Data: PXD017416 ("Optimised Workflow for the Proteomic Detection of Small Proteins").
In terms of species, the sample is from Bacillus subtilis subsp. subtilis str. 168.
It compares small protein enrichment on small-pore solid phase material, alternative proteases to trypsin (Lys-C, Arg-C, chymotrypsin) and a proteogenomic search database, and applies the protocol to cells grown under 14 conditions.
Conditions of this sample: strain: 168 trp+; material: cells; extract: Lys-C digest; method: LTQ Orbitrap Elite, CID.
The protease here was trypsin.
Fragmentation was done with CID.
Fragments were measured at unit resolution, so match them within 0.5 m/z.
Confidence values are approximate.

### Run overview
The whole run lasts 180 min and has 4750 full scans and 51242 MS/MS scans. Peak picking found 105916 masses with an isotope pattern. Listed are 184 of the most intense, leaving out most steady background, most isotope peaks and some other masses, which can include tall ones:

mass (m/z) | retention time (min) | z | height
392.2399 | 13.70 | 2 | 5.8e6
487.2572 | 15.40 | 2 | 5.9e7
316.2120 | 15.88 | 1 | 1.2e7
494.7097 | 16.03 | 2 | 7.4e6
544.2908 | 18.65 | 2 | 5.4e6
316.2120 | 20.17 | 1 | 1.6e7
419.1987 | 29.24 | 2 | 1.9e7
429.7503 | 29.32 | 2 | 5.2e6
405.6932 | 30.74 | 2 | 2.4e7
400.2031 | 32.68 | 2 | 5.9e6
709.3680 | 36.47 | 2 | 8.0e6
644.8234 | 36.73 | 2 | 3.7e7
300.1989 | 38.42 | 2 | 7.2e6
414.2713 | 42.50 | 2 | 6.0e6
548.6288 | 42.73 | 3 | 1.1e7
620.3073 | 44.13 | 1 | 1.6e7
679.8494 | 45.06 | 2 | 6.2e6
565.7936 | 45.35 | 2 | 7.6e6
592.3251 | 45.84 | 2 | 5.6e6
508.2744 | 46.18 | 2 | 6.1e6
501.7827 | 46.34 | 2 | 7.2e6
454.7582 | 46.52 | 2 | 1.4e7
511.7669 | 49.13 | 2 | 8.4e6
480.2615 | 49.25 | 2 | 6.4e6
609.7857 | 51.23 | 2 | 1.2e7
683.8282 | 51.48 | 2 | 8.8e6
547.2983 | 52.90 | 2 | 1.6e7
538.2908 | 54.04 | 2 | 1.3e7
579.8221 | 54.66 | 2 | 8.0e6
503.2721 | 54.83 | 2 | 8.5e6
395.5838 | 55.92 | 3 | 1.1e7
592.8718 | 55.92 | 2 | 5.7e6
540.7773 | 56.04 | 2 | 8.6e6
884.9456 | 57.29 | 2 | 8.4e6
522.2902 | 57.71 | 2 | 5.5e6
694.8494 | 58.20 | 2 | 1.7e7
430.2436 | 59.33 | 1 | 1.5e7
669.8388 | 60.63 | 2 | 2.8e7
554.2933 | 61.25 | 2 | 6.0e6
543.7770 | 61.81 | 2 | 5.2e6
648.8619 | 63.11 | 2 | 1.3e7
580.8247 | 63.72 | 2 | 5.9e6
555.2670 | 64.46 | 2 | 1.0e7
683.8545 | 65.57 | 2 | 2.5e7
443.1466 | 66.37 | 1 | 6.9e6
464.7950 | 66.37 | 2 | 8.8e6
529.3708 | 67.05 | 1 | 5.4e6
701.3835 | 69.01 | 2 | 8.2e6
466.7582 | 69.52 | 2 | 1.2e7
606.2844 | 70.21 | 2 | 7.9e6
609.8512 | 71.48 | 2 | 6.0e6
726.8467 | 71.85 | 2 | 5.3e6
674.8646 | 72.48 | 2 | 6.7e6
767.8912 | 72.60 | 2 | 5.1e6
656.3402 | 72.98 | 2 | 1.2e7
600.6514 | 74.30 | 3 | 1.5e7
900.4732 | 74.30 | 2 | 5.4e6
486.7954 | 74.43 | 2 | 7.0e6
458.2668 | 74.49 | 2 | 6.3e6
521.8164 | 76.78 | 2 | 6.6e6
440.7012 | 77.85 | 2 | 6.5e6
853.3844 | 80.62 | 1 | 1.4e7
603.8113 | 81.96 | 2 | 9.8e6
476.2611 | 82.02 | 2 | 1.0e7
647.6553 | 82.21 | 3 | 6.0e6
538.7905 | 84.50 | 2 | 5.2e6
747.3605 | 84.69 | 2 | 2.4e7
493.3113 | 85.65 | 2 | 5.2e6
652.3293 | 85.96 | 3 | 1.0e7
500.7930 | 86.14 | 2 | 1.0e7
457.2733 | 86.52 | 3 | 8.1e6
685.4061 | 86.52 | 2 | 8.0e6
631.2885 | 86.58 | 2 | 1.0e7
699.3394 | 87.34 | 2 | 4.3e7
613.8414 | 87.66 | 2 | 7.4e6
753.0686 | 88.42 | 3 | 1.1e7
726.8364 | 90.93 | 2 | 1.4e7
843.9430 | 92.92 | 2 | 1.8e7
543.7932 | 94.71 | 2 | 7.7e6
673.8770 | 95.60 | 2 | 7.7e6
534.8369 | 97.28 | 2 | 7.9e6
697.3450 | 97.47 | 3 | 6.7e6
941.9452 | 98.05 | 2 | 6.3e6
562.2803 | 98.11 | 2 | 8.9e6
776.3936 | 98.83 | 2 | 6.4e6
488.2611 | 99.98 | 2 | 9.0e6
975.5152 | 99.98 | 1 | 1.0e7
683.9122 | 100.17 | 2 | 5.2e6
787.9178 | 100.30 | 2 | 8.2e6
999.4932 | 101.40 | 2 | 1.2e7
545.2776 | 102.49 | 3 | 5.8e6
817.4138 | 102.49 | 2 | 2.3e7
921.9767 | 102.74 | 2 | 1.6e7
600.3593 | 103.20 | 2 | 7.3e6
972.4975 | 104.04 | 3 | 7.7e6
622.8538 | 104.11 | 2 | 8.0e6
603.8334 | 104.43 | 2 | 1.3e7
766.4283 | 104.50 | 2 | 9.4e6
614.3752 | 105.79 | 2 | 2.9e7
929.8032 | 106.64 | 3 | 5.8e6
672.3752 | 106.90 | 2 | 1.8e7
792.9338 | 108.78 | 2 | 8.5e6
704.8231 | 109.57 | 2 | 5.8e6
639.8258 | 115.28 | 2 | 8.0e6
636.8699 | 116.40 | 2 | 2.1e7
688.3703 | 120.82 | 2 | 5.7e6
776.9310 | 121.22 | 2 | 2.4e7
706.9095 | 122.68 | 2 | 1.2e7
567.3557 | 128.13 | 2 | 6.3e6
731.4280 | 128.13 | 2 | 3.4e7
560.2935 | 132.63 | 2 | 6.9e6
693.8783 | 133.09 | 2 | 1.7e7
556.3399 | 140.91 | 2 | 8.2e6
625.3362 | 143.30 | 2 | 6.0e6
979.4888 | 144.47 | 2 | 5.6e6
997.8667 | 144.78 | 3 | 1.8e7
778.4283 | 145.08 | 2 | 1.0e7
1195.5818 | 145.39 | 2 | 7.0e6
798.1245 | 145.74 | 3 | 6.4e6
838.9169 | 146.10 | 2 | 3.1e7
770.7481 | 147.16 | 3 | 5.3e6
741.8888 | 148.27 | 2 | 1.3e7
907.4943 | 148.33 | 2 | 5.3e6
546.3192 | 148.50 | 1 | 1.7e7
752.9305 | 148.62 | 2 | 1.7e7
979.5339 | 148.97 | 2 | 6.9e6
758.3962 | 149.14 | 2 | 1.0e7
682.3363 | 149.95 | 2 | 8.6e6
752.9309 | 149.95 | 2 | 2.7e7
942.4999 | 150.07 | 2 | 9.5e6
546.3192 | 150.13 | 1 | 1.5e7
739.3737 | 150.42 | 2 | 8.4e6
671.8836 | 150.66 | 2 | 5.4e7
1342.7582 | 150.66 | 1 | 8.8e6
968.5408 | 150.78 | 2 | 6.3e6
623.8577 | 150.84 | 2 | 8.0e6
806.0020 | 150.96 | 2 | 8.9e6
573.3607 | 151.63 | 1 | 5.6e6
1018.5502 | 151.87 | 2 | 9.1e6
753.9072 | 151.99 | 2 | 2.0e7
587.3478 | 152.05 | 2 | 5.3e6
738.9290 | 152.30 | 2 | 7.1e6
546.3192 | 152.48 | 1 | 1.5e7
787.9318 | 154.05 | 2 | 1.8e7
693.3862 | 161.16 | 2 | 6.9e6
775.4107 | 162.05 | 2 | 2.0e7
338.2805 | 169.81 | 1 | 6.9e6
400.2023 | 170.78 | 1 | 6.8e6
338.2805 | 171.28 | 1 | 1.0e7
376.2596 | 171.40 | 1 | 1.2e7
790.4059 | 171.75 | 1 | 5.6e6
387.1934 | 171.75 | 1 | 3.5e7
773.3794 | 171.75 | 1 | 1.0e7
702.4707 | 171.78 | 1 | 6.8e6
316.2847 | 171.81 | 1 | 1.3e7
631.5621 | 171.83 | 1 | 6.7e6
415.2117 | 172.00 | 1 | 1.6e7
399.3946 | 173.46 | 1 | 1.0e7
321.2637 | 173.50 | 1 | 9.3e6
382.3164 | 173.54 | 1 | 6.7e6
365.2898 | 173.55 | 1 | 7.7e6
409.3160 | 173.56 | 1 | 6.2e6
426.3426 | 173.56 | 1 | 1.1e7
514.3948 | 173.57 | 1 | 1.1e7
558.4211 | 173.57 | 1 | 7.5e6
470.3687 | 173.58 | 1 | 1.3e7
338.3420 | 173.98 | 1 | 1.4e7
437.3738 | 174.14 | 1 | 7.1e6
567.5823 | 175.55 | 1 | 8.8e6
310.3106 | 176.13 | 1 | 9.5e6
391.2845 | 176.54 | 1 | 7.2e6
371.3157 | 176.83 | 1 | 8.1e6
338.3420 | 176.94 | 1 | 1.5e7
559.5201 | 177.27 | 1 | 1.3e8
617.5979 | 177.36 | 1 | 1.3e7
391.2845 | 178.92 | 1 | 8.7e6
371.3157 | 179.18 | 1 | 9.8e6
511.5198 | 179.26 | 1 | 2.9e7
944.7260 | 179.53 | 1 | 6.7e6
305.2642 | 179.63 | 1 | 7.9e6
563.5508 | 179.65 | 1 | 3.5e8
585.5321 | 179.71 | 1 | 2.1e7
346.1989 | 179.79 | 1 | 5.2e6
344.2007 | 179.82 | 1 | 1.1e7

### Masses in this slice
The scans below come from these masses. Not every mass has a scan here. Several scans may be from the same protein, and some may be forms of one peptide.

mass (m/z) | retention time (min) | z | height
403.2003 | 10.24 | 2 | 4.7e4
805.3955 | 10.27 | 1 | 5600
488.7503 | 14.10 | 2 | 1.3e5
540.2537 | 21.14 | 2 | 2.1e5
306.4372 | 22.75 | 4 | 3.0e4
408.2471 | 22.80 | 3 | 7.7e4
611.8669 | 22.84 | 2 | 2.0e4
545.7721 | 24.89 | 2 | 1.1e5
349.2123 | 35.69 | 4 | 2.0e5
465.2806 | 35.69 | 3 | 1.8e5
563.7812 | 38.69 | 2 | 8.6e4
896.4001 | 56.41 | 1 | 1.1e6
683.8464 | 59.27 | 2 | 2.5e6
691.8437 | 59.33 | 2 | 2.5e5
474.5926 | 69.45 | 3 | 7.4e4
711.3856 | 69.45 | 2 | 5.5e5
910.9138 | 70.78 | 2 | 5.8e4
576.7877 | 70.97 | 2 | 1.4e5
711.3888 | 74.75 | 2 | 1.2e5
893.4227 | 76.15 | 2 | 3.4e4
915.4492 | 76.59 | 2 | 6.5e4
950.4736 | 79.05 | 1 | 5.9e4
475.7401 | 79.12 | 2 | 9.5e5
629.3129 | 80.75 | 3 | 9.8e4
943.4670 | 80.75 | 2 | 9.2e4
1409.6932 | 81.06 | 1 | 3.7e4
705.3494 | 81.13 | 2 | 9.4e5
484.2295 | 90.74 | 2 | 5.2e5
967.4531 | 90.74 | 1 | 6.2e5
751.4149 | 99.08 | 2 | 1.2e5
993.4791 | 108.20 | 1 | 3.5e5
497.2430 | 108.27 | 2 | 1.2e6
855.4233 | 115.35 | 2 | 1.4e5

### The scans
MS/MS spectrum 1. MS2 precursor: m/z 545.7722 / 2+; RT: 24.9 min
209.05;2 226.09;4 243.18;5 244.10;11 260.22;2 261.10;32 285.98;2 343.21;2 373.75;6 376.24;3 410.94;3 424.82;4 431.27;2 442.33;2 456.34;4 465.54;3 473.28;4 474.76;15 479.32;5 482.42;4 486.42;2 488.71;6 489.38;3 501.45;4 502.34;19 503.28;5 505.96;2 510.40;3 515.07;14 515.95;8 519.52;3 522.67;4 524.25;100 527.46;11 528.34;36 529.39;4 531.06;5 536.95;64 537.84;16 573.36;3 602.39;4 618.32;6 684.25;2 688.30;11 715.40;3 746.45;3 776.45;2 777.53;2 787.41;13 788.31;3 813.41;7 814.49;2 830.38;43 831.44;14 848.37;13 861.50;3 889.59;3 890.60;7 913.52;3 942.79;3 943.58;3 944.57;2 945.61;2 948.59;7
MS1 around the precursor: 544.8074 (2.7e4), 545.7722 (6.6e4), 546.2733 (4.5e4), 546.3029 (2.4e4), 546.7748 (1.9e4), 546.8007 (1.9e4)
Suggested sequence: (carb)-VSDKEIDNK
Confidence: 90%
Assignments:
  536.95 parent-H2O²⁺
  830.38 b7
  261.10 y2
  474.76 y8²⁺
  831.44 b7 isotope
  244.10 y2-NH3
  948.59 y8
  813.41 b7-NH3
  618.32 y5
  243.18 y2-H2O
  602.39 b5
  473.28 b4
  376.24 y3
  746.45 y6
  715.40 b6
  489.38 y4
  861.50 y7
  814.49 b7-NH3 isotope

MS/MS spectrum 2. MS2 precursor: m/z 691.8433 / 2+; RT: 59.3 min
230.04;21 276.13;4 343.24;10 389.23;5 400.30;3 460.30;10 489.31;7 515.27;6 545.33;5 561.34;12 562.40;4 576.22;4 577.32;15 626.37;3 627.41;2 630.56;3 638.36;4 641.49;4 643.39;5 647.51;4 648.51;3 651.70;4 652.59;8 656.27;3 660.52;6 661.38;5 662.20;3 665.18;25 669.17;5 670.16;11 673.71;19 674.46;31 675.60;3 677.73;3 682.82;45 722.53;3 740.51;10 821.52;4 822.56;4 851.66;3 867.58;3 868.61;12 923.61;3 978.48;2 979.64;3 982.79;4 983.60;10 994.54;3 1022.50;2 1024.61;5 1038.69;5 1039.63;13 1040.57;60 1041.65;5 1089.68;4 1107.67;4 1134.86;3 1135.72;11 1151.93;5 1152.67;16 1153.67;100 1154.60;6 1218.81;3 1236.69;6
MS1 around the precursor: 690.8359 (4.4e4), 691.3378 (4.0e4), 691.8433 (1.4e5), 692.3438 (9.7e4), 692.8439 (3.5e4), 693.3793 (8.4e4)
Suggested sequence: TQLGDQYSTLEK
Confidence: 99%
Assignments:
  1153.67 y10
  1040.57 y9
  682.82 parent-H2O²⁺
  230.04 b2
  577.32 y5
  868.61 y7
  1135.72 y10-H2O
  983.60 y8
  343.24 b3
  740.51 y6
  515.27 b5
  1236.69 b11
  1154.60 y10 isotope
  1041.65 y9 isotope
  389.23 y3
  643.39 b6
  641.49 y11²⁺
  276.13 y2
  1089.68 b10-H2O
  1107.67 b10
  994.54 b9
  722.53 y6-H2O
  626.37 b6-NH3
  400.30 b4
  1022.50 y9-H2O

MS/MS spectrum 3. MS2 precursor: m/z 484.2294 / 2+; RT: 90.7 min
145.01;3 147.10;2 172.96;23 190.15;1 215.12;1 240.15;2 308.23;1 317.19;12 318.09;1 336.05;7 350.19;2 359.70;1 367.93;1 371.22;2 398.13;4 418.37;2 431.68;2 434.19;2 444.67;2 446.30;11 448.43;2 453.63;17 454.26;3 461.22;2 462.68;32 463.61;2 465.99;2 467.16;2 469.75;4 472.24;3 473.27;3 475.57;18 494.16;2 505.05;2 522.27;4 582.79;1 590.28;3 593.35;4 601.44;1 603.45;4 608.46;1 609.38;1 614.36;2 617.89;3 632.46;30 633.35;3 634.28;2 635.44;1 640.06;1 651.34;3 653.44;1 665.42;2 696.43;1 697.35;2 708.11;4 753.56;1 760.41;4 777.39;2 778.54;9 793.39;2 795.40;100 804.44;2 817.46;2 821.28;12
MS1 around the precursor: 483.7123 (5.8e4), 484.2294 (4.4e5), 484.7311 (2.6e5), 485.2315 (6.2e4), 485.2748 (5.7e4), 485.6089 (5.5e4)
Suggested sequence: (carb)-EYWEGLK
Confidence: 90%
Assignments:
  795.40 y6
  632.46 y5
  172.96 b1
  821.28 b6
  317.19 y3
  446.30 y4
  778.54 y6-NH3
  336.05 b2
  708.11 b5
  522.27 b3
  145.01 a1
  651.34 b4
  614.36 y5-H2O

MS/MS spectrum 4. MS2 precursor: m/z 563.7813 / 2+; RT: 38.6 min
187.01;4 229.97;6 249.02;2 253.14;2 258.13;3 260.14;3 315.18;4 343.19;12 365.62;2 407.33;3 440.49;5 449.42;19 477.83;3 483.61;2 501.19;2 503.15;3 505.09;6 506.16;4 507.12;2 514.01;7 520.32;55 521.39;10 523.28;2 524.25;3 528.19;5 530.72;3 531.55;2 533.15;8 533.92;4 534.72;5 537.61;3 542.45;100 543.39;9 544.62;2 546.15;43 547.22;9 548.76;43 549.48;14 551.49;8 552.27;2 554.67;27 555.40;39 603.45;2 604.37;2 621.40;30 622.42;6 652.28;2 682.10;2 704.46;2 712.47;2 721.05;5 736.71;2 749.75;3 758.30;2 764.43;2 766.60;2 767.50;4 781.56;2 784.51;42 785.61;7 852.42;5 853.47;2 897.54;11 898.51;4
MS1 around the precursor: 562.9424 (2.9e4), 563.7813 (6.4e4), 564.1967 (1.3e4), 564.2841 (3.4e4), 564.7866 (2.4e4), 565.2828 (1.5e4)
Suggested sequence: (carb)-GELYTNMKK
Confidence: 85%
Lower-ranked matches: another sequence or form (confidence 15%)
Assignments:
  520.32 y4
  784.51 y6
  621.40 y5
  554.67 parent-H2O²⁺
  449.42 y7²⁺
  343.19 b3
  897.54 y7
  521.39 y4 isotope
  785.61 y6 isotope
  622.42 y5 isotope
  852.42 b7
  315.18 a3
  898.51 y7 isotope
  767.50 y6-NH3
  258.13 y2-NH3
  853.47 b7 isotope

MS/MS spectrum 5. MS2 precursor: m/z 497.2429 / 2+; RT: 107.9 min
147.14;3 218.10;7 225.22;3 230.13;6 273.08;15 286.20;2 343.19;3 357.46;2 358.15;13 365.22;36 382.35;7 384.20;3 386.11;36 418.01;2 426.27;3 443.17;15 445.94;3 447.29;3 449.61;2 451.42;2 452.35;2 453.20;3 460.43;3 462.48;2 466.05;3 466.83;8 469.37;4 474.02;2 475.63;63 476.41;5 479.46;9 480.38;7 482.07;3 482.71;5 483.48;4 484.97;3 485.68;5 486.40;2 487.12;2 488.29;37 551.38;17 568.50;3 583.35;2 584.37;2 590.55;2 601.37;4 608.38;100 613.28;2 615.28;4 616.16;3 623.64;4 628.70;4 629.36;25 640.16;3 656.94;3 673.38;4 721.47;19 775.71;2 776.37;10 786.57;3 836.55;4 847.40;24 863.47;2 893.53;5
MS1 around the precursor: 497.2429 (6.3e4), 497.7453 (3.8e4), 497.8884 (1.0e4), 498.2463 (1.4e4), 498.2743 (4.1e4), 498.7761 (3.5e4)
Suggested sequence: (carb)-GGDLGWFAK
Confidence: 90%
Assignments:
  608.38 y5
  488.29 parent-H2O²⁺
  365.22 y3
  386.11 b4
  629.36 b6
  847.40 b8
  721.47 y6
  551.38 y4
  443.17 b5
  273.08 b3
  358.15 a4
  776.37 b7
  218.10 y2
  893.53 y8
  836.55 y7
  147.14 y1

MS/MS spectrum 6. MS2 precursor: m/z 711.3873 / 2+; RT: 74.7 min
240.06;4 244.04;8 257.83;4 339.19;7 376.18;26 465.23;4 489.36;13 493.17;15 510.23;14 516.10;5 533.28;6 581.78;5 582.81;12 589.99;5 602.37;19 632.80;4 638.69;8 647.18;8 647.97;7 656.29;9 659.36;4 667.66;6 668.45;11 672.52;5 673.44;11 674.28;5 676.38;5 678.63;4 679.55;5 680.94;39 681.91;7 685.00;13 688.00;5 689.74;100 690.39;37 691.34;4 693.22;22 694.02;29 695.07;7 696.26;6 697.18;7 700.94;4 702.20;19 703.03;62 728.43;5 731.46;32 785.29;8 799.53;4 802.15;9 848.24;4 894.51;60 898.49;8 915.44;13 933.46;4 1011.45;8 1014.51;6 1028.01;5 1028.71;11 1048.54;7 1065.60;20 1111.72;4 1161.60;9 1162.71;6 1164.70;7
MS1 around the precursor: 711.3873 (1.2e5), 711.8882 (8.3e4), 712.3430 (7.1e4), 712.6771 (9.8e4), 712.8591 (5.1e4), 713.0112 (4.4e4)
Suggested sequence: EQVK(carb)YELLTQK
Confidence: 90%
Assignments:
  894.51 y7
  731.46 y6
  376.18 y3
  1065.60 y8
  602.37 y5
  702.20 parent-H2O²⁺
  510.23 b4-H2O
  489.36 y4
  915.44 b7-H2O
  582.81 y9²⁺
  673.44 b5-H2O
  647.18 y10²⁺
  339.19 b3-H2O
  1048.54 y8-NH3
  1164.70 y9
  533.28 y8²⁺
  240.06 b2-H2O
  691.34 b5
  933.46 b7

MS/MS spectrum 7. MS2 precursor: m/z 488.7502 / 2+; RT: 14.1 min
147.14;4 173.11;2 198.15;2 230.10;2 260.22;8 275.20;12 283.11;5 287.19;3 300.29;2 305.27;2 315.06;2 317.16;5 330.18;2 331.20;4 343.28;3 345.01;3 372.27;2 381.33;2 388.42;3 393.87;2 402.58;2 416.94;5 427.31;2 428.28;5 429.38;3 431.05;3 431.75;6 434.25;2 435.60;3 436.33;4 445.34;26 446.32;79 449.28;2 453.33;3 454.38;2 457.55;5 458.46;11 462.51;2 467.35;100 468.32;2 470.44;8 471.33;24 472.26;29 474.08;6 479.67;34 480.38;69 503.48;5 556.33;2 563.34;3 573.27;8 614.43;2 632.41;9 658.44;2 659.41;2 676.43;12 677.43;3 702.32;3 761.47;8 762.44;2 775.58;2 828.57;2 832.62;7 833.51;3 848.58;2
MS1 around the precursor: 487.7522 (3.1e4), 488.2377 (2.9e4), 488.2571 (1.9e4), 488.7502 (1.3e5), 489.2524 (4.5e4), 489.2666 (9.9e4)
Suggested sequence: (carb)-TAEEVEKK
Confidence: 90%
Assignments:
  479.67 parent-H2O²⁺
  275.20 y2
  632.41 y5
  761.47 y6
  573.27 b5
  832.62 y7
  503.48 y4
  317.16 a3
  147.14 y1
  702.32 b6
  833.51 y7 isotope
  198.15 b2-H2O
  762.44 y6 isotope

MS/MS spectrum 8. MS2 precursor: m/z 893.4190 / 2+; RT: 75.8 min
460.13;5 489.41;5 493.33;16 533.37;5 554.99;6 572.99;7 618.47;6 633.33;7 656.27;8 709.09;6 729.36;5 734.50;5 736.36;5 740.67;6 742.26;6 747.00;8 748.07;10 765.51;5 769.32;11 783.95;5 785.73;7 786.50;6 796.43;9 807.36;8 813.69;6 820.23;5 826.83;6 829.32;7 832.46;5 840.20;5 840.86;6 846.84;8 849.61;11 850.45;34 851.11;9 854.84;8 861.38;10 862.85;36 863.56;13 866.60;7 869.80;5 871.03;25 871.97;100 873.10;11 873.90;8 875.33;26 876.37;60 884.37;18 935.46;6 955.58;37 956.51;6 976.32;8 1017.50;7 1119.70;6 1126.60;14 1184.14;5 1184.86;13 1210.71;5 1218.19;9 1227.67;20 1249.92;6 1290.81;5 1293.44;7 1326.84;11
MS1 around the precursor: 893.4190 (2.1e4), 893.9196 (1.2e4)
Suggested sequence: TDAGDVTK(carb)GELYTNMK
Confidence: 90%
Assignments:
  955.58 y8
  1227.67 y10
  884.37 parent-H2O²⁺
  493.33 y4
  1126.60 y9
  1326.84 y11
  769.32 y6
  656.27 y5
  1017.50 b10
  956.51 y8 isotope
  460.13 b5
  1210.71 y10-NH3

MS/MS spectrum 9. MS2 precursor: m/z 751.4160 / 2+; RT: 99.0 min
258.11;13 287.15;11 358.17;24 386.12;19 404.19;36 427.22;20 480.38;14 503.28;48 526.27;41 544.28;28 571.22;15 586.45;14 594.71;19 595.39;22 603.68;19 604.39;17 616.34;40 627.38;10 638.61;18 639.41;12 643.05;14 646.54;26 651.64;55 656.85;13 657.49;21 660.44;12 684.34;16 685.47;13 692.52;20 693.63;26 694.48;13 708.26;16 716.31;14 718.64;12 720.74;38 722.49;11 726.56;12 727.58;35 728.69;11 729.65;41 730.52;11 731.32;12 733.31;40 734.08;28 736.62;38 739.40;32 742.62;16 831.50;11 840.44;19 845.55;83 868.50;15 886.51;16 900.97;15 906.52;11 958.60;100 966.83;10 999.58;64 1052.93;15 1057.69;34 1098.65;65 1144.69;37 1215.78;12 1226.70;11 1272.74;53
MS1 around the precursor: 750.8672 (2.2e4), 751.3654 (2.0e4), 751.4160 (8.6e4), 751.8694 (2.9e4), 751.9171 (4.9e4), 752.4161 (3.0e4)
Suggested sequence: (cam)-TAGASVLTQLVQEK
Confidence: 70%
Lower-ranked matches: another sequence or form (confidence 30%)
Assignments:
  958.60 y8
  845.55 y7
  1098.65 b11
  999.58 b10
  1272.74 y12
  503.28 y4
  526.27 b6-H2O
  616.34 y5
  1144.69 y10
  404.19 y3
  1057.69 y9
  544.28 b6
  358.17 b4
  657.49 b7
  427.22 b5-H2O
  742.62 parent-H2O²⁺
  886.51 b9
  868.50 b9-H2O
  1215.78 y11
  287.15 b3
  1226.70 b12

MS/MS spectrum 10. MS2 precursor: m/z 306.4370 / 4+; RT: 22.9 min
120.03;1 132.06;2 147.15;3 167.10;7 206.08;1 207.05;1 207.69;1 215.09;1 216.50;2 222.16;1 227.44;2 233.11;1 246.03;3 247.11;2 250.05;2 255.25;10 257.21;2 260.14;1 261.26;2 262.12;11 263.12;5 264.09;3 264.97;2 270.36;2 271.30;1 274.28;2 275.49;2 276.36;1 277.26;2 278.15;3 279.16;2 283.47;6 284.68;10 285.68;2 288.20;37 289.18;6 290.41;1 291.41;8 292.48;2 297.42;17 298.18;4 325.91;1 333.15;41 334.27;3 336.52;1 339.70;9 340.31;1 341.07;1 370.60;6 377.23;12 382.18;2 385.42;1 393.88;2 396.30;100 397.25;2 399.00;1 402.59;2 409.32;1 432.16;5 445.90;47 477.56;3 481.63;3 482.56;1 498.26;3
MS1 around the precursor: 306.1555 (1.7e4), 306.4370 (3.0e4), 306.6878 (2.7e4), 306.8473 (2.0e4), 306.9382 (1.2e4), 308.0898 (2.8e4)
Suggested sequence: IRASHILVADK
Confidence: 99%
Assignments:
  396.30 b7²⁺
  445.90 b8²⁺
  333.15 y3
  262.12 y2
  339.70 b6²⁺
  432.16 y4
  147.15 y1

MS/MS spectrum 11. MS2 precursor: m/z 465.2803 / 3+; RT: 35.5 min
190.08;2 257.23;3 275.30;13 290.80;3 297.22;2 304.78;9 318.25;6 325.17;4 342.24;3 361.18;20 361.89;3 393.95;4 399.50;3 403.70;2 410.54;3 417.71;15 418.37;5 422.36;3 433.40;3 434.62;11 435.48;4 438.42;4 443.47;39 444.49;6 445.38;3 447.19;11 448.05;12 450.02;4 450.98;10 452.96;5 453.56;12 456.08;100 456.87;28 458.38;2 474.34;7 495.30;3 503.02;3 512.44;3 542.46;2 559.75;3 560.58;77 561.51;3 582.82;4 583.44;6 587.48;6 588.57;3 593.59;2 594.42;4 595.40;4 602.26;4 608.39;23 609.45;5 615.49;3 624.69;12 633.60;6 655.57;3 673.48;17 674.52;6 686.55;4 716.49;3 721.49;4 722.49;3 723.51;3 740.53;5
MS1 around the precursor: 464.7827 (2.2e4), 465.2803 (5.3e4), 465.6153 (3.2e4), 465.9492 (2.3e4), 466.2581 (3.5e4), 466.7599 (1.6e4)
Suggested sequence: (carb)-IRASHILVADKK
Confidence: 80%
Lower-ranked matches: another sequence or form (confidence 20%)
Assignments:
  560.58 b10²⁺ or y5
  443.47 y4-H2O or a4
  608.39 b5
  361.18 b6²⁺
  673.48 y6
  417.71 b7²⁺
  275.30 y2
  624.69 b11²⁺
  304.78 b5²⁺
  674.52 y6 isotope
  609.45 b5 isotope
  721.49 b6

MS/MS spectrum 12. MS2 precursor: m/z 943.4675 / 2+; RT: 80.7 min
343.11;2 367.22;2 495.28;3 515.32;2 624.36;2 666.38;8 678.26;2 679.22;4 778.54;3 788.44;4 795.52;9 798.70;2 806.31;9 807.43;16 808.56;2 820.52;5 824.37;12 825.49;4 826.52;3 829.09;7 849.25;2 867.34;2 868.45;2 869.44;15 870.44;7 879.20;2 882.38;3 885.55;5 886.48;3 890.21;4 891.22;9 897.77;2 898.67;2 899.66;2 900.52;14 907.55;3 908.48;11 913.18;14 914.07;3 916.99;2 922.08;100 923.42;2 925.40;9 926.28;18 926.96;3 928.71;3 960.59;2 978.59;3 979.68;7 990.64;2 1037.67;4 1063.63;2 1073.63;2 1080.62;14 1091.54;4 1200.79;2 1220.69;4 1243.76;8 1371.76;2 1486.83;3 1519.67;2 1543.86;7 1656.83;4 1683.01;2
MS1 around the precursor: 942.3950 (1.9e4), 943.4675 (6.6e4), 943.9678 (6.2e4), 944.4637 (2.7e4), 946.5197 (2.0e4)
Suggested sequence: TQLGDQYTALEK(carb)QYGK
Confidence: 90%
Assignments:
  1080.62 y9
  908.48 y7
  806.31 b7
  795.52 y6
  666.38 y5
  1243.76 y10
  829.09 y14²⁺
  979.68 y8
  1543.86 y13
  1656.83 y14
  1220.69 b11
  788.44 b7-H2O
  1091.54 b10
  1486.83 y12
  907.55 b8
  978.59 b9
  495.28 y4
  367.22 y3
  1371.76 y11
  1073.63 b10-H2O
  515.32 b5
  1683.01 b14
  960.59 b9-H2O

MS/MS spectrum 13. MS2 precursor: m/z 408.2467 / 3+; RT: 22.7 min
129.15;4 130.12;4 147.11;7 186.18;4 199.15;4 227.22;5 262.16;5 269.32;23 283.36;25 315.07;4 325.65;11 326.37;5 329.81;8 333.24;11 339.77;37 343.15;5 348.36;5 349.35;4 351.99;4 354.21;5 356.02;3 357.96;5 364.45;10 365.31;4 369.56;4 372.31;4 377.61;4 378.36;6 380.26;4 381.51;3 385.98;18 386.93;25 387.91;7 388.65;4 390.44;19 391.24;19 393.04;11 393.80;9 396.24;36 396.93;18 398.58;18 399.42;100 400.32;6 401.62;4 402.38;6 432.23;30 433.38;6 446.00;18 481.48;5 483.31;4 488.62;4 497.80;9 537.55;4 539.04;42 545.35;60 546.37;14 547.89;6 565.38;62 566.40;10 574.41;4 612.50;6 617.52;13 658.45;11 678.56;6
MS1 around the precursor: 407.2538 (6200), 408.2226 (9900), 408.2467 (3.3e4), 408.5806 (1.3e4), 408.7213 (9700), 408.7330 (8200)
The same neutral mass as scan 10, at another charge and at about the same time. The peaks in common include that scan's b6²⁺, b7²⁺, b8²⁺, y1, y2, y3 and y4.
Suggested sequence: IRASHILVADK
Confidence: 99%
Assignments:
  565.38 b5
  545.35 y5
  539.04 b10²⁺
  339.77 b6²⁺
  396.24 b7²⁺
  432.23 y4
  283.36 b5²⁺
  446.00 b8²⁺
  398.58 y7²⁺
  546.37 y5 isotope
  658.45 y6
  333.24 y3
  566.40 b5 isotope
  329.81 y6²⁺
  147.11 y1
  678.56 b6
  433.38 y4 isotope
  262.16 y2
  481.48 b9²⁺
  129.15 y1-H2O

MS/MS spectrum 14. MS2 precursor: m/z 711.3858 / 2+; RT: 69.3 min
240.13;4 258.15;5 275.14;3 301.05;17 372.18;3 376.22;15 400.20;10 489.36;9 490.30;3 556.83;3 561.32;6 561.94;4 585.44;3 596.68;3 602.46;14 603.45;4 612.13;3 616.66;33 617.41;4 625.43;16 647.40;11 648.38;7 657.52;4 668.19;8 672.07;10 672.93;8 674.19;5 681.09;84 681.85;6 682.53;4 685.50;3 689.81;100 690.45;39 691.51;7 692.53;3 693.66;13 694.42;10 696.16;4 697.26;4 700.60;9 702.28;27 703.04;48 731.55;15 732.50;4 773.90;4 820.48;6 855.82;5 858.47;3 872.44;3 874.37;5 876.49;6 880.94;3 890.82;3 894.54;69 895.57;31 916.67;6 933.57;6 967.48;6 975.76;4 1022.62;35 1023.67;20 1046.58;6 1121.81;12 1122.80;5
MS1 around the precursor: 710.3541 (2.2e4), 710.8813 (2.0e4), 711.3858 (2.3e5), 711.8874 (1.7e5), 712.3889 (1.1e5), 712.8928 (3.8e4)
The same precursor as scan 6, but 5 min earlier. A modification may sit on another residue here, which would move the fragments between the two sites. Shared peaks include scan 6's b7, y3, y4, y5, y6 and y7.
Suggested sequence: (carb)-EQVKYELLTQK
Confidence: 85%
Lower-ranked matches: another sequence or form (confidence 15%)
Assignments:
  894.54 y7
  1022.62 y8
  895.57 y7 isotope
  702.28 parent-H2O²⁺
  1023.67 y8 isotope
  301.05 b2
  625.43 y10²⁺
  376.22 y3
  731.55 y6
  602.46 y5
  1121.81 y9
  400.20 b3
  489.36 y4
  820.48 b6
  876.49 y7-H2O
  933.57 b7
  1046.58 b8
  1122.80 y9 isotope
  258.15 y2-NH3
  603.45 y5 isotope
  732.50 y6 isotope
  585.44 y5-NH3
  372.18 a3
  275.14 y2
  490.30 y4 isotope

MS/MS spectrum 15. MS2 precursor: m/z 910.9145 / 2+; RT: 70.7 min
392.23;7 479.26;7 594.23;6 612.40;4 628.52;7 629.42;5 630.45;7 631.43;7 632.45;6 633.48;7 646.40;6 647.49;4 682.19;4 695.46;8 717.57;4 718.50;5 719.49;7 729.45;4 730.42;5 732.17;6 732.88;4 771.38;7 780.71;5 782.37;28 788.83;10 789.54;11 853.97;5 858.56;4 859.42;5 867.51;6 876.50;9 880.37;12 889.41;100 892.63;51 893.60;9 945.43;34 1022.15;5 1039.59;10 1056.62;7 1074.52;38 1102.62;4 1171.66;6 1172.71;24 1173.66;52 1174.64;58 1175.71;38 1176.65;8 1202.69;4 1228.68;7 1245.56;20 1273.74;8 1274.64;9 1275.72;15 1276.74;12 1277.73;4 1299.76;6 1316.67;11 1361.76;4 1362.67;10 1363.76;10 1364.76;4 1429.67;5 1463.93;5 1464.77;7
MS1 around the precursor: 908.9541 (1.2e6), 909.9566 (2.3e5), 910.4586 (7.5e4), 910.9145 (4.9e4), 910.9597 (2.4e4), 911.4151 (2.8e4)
Suggested sequence: FEDLAK(carb)EYSTDSSASK
Confidence: 90%
Assignments:
  1074.52 y10
  945.43 y9
  782.37 y8
  1245.56 y11
  1316.67 y12
  1039.59 b8
  876.50 b7
  695.46 y7
  1228.68 y11-NH3
  719.49 a6
  1056.62 y10-H2O
  479.26 y5
  594.23 y6
  730.42 b6-NH3
  859.42 b7-NH3
  858.56 b7-H2O
  729.45 b6-H2O

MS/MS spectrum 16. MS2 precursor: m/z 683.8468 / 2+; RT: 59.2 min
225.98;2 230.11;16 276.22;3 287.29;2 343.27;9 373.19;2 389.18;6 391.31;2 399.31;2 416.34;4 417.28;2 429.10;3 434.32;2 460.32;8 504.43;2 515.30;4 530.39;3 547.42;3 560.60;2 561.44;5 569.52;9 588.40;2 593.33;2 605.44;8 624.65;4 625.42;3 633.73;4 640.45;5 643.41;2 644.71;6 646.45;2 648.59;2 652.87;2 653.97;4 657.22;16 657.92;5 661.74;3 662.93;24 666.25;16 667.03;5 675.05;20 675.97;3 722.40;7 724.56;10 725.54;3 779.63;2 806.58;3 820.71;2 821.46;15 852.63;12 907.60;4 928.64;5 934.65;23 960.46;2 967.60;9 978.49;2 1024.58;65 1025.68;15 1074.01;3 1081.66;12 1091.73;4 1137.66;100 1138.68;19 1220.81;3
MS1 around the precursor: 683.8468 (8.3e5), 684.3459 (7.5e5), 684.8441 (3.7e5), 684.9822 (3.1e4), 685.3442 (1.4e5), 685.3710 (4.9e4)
Against scan 12, this peptide measures about 519.24 Da lighter. Shared peaks include that scan's b5, b7, b8, b9, b10 and b11. Moved by the same mass: scan 12's y6 to 276.22 (y2 here), y7 to 389.18 (y3 here), y8 to 460.32 (y4 here), y9 to 561.44 (y5 here), y10 to 724.56 (y6 here).
Suggested sequence: TQLGDQYTALEK
Confidence: 99%
Assignments:
  1137.66 y10
  1024.58 y9
  675.05 parent-H2O²⁺
  1138.68 y10 isotope
  230.11 b2
  1025.68 y9 isotope
  852.63 y7
  724.56 y6
  569.52 y10²⁺
  343.27 b3
  967.60 y8
  460.32 y4
  389.18 y3
  561.44 y5
  515.30 b5
  1091.73 b10
  907.60 b8
  1220.81 b11
  806.58 b7
  276.22 y2
  725.54 y6 isotope
  643.41 b6
  978.49 b9
  960.46 b9-H2O

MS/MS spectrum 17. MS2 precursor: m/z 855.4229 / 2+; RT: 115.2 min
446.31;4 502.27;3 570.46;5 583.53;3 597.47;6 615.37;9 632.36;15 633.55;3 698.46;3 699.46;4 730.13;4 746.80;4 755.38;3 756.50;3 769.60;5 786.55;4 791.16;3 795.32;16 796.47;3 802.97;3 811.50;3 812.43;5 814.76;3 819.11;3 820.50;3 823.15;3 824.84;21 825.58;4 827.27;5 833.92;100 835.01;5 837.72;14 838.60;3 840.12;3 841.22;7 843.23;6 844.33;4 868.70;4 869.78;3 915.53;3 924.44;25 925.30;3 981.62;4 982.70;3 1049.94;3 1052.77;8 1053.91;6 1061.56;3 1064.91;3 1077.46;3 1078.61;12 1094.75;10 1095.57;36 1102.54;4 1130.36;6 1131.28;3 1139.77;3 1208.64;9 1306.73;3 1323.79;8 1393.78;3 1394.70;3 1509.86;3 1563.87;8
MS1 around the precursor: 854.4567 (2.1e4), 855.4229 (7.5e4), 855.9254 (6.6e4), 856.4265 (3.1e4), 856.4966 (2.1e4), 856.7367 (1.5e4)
Relative to scan 3, the neutral mass is about 742.39 Da heavier. Shared peaks include that scan's y4, y5 and y6. Moved by the same mass: scan 3's b1 to 915.53 (b8 here), b2 to 1078.61 (b9 here), b4 to 1393.78 (b11 here), b6 to 1563.87 (b13 here).
Suggested sequence: VTDADIK(carb)EYWEGLK
Confidence: 90%
Assignments:
  1095.57 y8
  924.44 y7
  795.32 y6
  632.36 y5
  1078.61 b9
  1208.64 y9
  615.37 b6
  1563.87 b13
  1323.79 y10
  597.47 b6-H2O
  446.31 y4
  786.55 b7
  1393.78 b11
  1509.86 y12
  502.27 b5
  1061.56 b9-NH3
  633.55 y5 isotope
  755.38 y12²⁺
  1306.73 y10-NH3
  915.53 b8
  796.47 y6 isotope
  925.30 y7 isotope

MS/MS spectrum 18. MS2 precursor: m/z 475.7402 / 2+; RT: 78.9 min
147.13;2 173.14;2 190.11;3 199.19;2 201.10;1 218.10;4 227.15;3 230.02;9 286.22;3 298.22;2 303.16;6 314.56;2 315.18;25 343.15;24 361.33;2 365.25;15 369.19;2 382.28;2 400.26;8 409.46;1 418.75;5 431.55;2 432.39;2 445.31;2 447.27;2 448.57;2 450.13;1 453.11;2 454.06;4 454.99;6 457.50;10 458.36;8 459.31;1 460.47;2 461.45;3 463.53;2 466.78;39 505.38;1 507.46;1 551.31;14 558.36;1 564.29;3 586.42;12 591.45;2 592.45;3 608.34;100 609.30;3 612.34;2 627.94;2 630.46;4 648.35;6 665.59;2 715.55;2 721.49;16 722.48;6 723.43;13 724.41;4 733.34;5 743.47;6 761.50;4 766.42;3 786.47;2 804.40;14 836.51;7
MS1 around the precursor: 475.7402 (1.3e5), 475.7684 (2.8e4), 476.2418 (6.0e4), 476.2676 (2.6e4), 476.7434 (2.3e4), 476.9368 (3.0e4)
Against scan 5, this peptide measures about 43.01 Da lighter. The peaks in common include scan 5's y2, y3, y4, y5, y6 and y7. Shifted by that mass: that scan's b3 to 230.02, b4 to 343.15, b5 to 400.26, b6 to 586.42, b7 to 733.34.
Suggested sequence: GGDLGWFAK
Confidence: 99%
Assignments:
  608.34 y5
  466.78 parent-H2O²⁺
  315.18 a4
  343.15 b4
  721.49 y6
  365.25 y3
  804.40 b8
  551.31 y4
  586.42 b6
  230.02 b3
  400.26 b5
  836.51 y7
  722.48 y6 isotope
  733.34 b7
  418.75 y7²⁺
  218.10 y2
  609.30 y5 isotope
  786.47 b8-H2O

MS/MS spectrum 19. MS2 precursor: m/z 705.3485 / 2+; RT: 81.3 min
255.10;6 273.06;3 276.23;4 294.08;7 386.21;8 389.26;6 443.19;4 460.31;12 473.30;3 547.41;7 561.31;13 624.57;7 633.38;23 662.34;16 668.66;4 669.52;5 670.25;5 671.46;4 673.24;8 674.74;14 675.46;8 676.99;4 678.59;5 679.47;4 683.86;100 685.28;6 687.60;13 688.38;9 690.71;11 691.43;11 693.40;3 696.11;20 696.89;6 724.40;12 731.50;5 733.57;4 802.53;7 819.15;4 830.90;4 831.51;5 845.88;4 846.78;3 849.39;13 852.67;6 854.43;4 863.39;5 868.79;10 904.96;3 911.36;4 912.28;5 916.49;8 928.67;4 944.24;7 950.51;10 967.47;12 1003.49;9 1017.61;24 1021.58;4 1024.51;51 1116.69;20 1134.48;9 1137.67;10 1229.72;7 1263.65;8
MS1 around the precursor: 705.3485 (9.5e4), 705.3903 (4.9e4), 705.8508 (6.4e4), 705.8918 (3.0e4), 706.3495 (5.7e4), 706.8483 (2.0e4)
Against scan 16, the neutral mass is about 43.00 Da heavier. Shared peaks include scan 16's y2, y3, y4, y5, y6, y8, y9 and y10. Moved by the same mass: scan 16's b2 to 273.06, b3 to 386.21, b7 to 849.39, b8 to 950.51, b9 to 1021.58.
Suggested sequence: (carb)-TQLGDQYTALEK
Confidence: 90%
Assignments:
  1024.51 y9
  633.38 y11²⁺
  696.11 parent-H2O²⁺
  1116.69 b10-H2O
  849.39 b7
  561.31 y5
  724.40 y6
  460.31 y4
  967.47 y8
  1137.67 y10
  950.51 b8
  1134.48 b10
  1003.49 b9-H2O
  386.21 b3
  1263.65 b11
  255.10 b2-H2O
  389.26 y3
  831.51 b7-H2O
  1021.58 b9
  276.23 y2
  273.06 b2

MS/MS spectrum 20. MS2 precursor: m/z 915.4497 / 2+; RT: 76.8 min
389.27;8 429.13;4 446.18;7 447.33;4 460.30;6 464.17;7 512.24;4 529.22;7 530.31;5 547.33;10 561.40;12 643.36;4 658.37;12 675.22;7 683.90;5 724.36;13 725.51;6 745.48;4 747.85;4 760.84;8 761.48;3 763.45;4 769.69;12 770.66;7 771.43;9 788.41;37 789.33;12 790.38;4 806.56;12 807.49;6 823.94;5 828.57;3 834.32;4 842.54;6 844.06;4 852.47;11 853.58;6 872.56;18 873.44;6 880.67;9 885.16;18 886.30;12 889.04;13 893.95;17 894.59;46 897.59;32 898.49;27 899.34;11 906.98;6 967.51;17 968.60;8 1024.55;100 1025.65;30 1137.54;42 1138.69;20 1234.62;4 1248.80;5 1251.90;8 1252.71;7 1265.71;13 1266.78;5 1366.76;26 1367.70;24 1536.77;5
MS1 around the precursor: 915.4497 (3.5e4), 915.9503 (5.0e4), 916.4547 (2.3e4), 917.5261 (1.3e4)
Compared with scan 19, this peptide measures about 420.20 Da heavier. Shared peaks include scan 19's y3, y4, y5, y6, y8, y9 and y10. Shifted by that mass: that scan's b3 to 806.56 (b6 here).
Suggested sequence: EYK(carb)TQLGDQYTALEK
Confidence: 80%
Lower-ranked matches: (carb)-EYKTQLGDQYTALEK (confidence 10%)
Positional isomers that this scan does not fully resolve.
Assignments under the best match:
  1024.55 y9
  1137.54 y10
  788.41 b6-H2O
  1025.65 y9 isotope
  1366.76 y12
  1367.70 y12 isotope
  1138.69 y10 isotope
  967.51 y8
  1265.71 y11
  724.36 y6
  806.56 b6
  561.40 y5
  769.69 y13²⁺
  852.47 y7
  547.33 b4-H2O
  389.27 y3
  968.60 y8 isotope
  464.17 b3
  446.18 b3-H2O
  460.30 y4
  853.58 y7 isotope
  725.51 y6 isotope
  807.49 b6 isotope
  1266.78 y11 isotope
  683.90 y12²⁺
  1536.77 b13-H2O

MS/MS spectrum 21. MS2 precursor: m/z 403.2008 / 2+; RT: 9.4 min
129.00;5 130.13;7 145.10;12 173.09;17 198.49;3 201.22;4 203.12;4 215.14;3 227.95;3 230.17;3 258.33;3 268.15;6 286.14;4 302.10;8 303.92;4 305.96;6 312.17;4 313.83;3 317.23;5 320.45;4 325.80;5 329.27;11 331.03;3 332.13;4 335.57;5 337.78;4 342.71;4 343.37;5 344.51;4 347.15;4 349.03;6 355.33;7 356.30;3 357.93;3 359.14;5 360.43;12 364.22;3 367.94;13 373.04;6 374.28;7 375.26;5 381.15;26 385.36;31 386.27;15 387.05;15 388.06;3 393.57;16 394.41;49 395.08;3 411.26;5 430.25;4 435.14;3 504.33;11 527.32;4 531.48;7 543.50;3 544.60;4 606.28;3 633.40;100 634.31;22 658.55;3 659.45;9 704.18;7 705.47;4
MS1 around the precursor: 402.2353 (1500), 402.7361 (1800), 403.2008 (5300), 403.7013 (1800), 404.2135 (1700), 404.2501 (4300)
Suggested sequence: TAEEVEK
Confidence: 95%
Assignments:
  633.40 y5
  394.41 parent-H2O²⁺
  634.31 y5 isotope
  173.09 b2
  145.10 a2
  504.33 y4
  659.45 b6
  302.10 b3
  130.13 y1-NH3

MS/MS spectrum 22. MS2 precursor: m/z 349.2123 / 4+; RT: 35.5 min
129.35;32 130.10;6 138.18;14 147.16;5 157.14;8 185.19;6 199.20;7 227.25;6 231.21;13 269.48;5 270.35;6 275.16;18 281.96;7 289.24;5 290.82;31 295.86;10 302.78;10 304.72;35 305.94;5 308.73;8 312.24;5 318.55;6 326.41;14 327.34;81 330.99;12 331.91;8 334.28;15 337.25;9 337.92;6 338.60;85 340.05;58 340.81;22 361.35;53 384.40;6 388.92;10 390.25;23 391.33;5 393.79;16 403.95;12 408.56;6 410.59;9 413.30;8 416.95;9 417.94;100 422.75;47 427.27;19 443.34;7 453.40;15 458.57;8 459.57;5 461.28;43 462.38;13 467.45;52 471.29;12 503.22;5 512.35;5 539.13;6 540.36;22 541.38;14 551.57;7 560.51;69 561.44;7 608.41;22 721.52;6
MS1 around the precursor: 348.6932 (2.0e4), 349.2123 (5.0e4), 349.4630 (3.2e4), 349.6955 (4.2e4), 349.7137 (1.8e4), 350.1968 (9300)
Suggested sequence: (carb)-IRASHILVADKK
Confidence: 80%
Lower-ranked matches: another sequence or form (confidence 20%)
Assignments:
  417.94 b7²⁺
  560.51 b10²⁺ or y5
  361.35 b6²⁺ or y10³⁺
  467.45 b8²⁺
  461.28 y4
  304.72 b5²⁺
  390.25 y3
  608.41 b5
  275.16 y2
  393.79 y7²⁺
  453.40 y8-H2O²⁺ or b4-H2O
  138.18 y2²⁺
  231.21 y4²⁺
  471.29 b4
  337.25 y6²⁺
  308.73 y8³⁺
  157.14 b1
  384.40 b3
  721.52 b6
  147.16 y1
  391.33 y3 isotope

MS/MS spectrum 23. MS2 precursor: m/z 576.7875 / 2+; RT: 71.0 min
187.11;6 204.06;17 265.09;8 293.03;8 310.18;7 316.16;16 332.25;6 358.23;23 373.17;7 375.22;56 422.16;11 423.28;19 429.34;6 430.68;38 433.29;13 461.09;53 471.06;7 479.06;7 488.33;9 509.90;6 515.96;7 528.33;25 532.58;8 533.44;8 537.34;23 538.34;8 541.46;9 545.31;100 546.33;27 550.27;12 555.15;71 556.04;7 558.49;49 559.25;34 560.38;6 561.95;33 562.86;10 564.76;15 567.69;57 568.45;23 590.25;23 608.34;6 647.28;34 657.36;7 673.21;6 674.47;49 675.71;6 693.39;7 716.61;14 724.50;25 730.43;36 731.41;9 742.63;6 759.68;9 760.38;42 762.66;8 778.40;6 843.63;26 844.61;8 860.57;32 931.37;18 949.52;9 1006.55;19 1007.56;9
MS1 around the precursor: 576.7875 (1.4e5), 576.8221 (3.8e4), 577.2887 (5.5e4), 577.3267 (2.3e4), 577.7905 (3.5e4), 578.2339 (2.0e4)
Suggested sequence: EYWEGLK(carb)GK
Confidence: 90%
Assignments:
  545.31 y5
  567.69 parent-H2O²⁺
  375.22 y3
  674.47 y6
  760.38 b6-H2O
  430.68 y7²⁺
  647.28 b5-H2O
  860.57 y7
  546.33 y5 isotope
  528.33 y5-NH3
  590.25 b4-H2O
  358.23 y3-NH3
  1006.55 b8
  204.06 y2
  1007.56 b8 isotope
  488.33 y4
  949.52 b7
  265.09 a2
  657.36 y6-NH3
  187.11 y2-NH3
  608.34 b4
  778.40 b6

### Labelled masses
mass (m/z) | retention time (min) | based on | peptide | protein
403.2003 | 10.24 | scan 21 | TAEEVEK | prsA
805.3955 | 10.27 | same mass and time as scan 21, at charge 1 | TAEEVEK | prsA
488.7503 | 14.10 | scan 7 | (carb)-TAEEVEKK | prsA
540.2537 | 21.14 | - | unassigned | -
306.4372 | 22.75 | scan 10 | IRASHILVADK | prsA
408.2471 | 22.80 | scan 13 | IRASHILVADK | prsA
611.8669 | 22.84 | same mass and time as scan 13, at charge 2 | IRASHILVADK | prsA
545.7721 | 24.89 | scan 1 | (carb)-VSDKEIDNK | prsA
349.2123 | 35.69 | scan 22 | (carb)-IRASHILVADKK (uncertain) | prsA, if the peptide is right
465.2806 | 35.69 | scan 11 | (carb)-IRASHILVADKK (uncertain) | prsA, if the peptide is right
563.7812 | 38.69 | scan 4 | (carb)-GELYTNMKK | prsA
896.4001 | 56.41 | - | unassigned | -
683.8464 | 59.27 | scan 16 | TQLGDQYTALEK | prsA
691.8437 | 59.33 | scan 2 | TQLGDQYSTLEK | a variant or close relative of prsA
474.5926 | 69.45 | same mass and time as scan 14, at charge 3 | (carb)-EQVKYELLTQK | prsA
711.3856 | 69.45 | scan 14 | (carb)-EQVKYELLTQK | prsA
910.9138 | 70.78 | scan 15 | FEDLAK(carb)EYSTDSSASK | prsA
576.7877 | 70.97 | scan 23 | EYWEGLK(carb)GK | prsA
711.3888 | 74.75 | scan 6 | EQVK(carb)YELLTQK | prsA
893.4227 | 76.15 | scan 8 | TDAGDVTK(carb)GELYTNMK | prsA
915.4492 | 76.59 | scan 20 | EYK(carb)TQLGDQYTALEK (site uncertain) | prsA
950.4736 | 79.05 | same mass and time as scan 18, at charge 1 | GGDLGWFAK | prsA
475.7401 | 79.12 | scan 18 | GGDLGWFAK | prsA
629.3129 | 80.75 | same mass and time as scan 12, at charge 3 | TQLGDQYTALEK(carb)QYGK | prsA
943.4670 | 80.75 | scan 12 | TQLGDQYTALEK(carb)QYGK | prsA
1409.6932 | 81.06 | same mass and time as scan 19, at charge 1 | (carb)-TQLGDQYTALEK | prsA
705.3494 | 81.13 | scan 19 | (carb)-TQLGDQYTALEK | prsA
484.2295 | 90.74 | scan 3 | (carb)-EYWEGLK | prsA
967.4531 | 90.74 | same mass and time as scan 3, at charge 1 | (carb)-EYWEGLK | prsA
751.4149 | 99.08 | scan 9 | (cam)-TAGASVLTQLVQEK (uncertain) | prsA, if the peptide is right
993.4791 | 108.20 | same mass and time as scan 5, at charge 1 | (carb)-GGDLGWFAK | prsA
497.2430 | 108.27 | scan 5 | (carb)-GGDLGWFAK | prsA
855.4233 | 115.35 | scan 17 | VTDADIK(carb)EYWEGLK | prsA

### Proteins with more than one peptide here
- Scans 1, 2, 3, 4, 5, 6, 7, 8, 10, 12, 13, 14, 15, 16, 17, 18, 19, 20, 21 and 23: 16 peptides of Foldase protein PrsA (prsA, P24327) or of its close relatives. Scans 9, 11 and 22 may belong here too.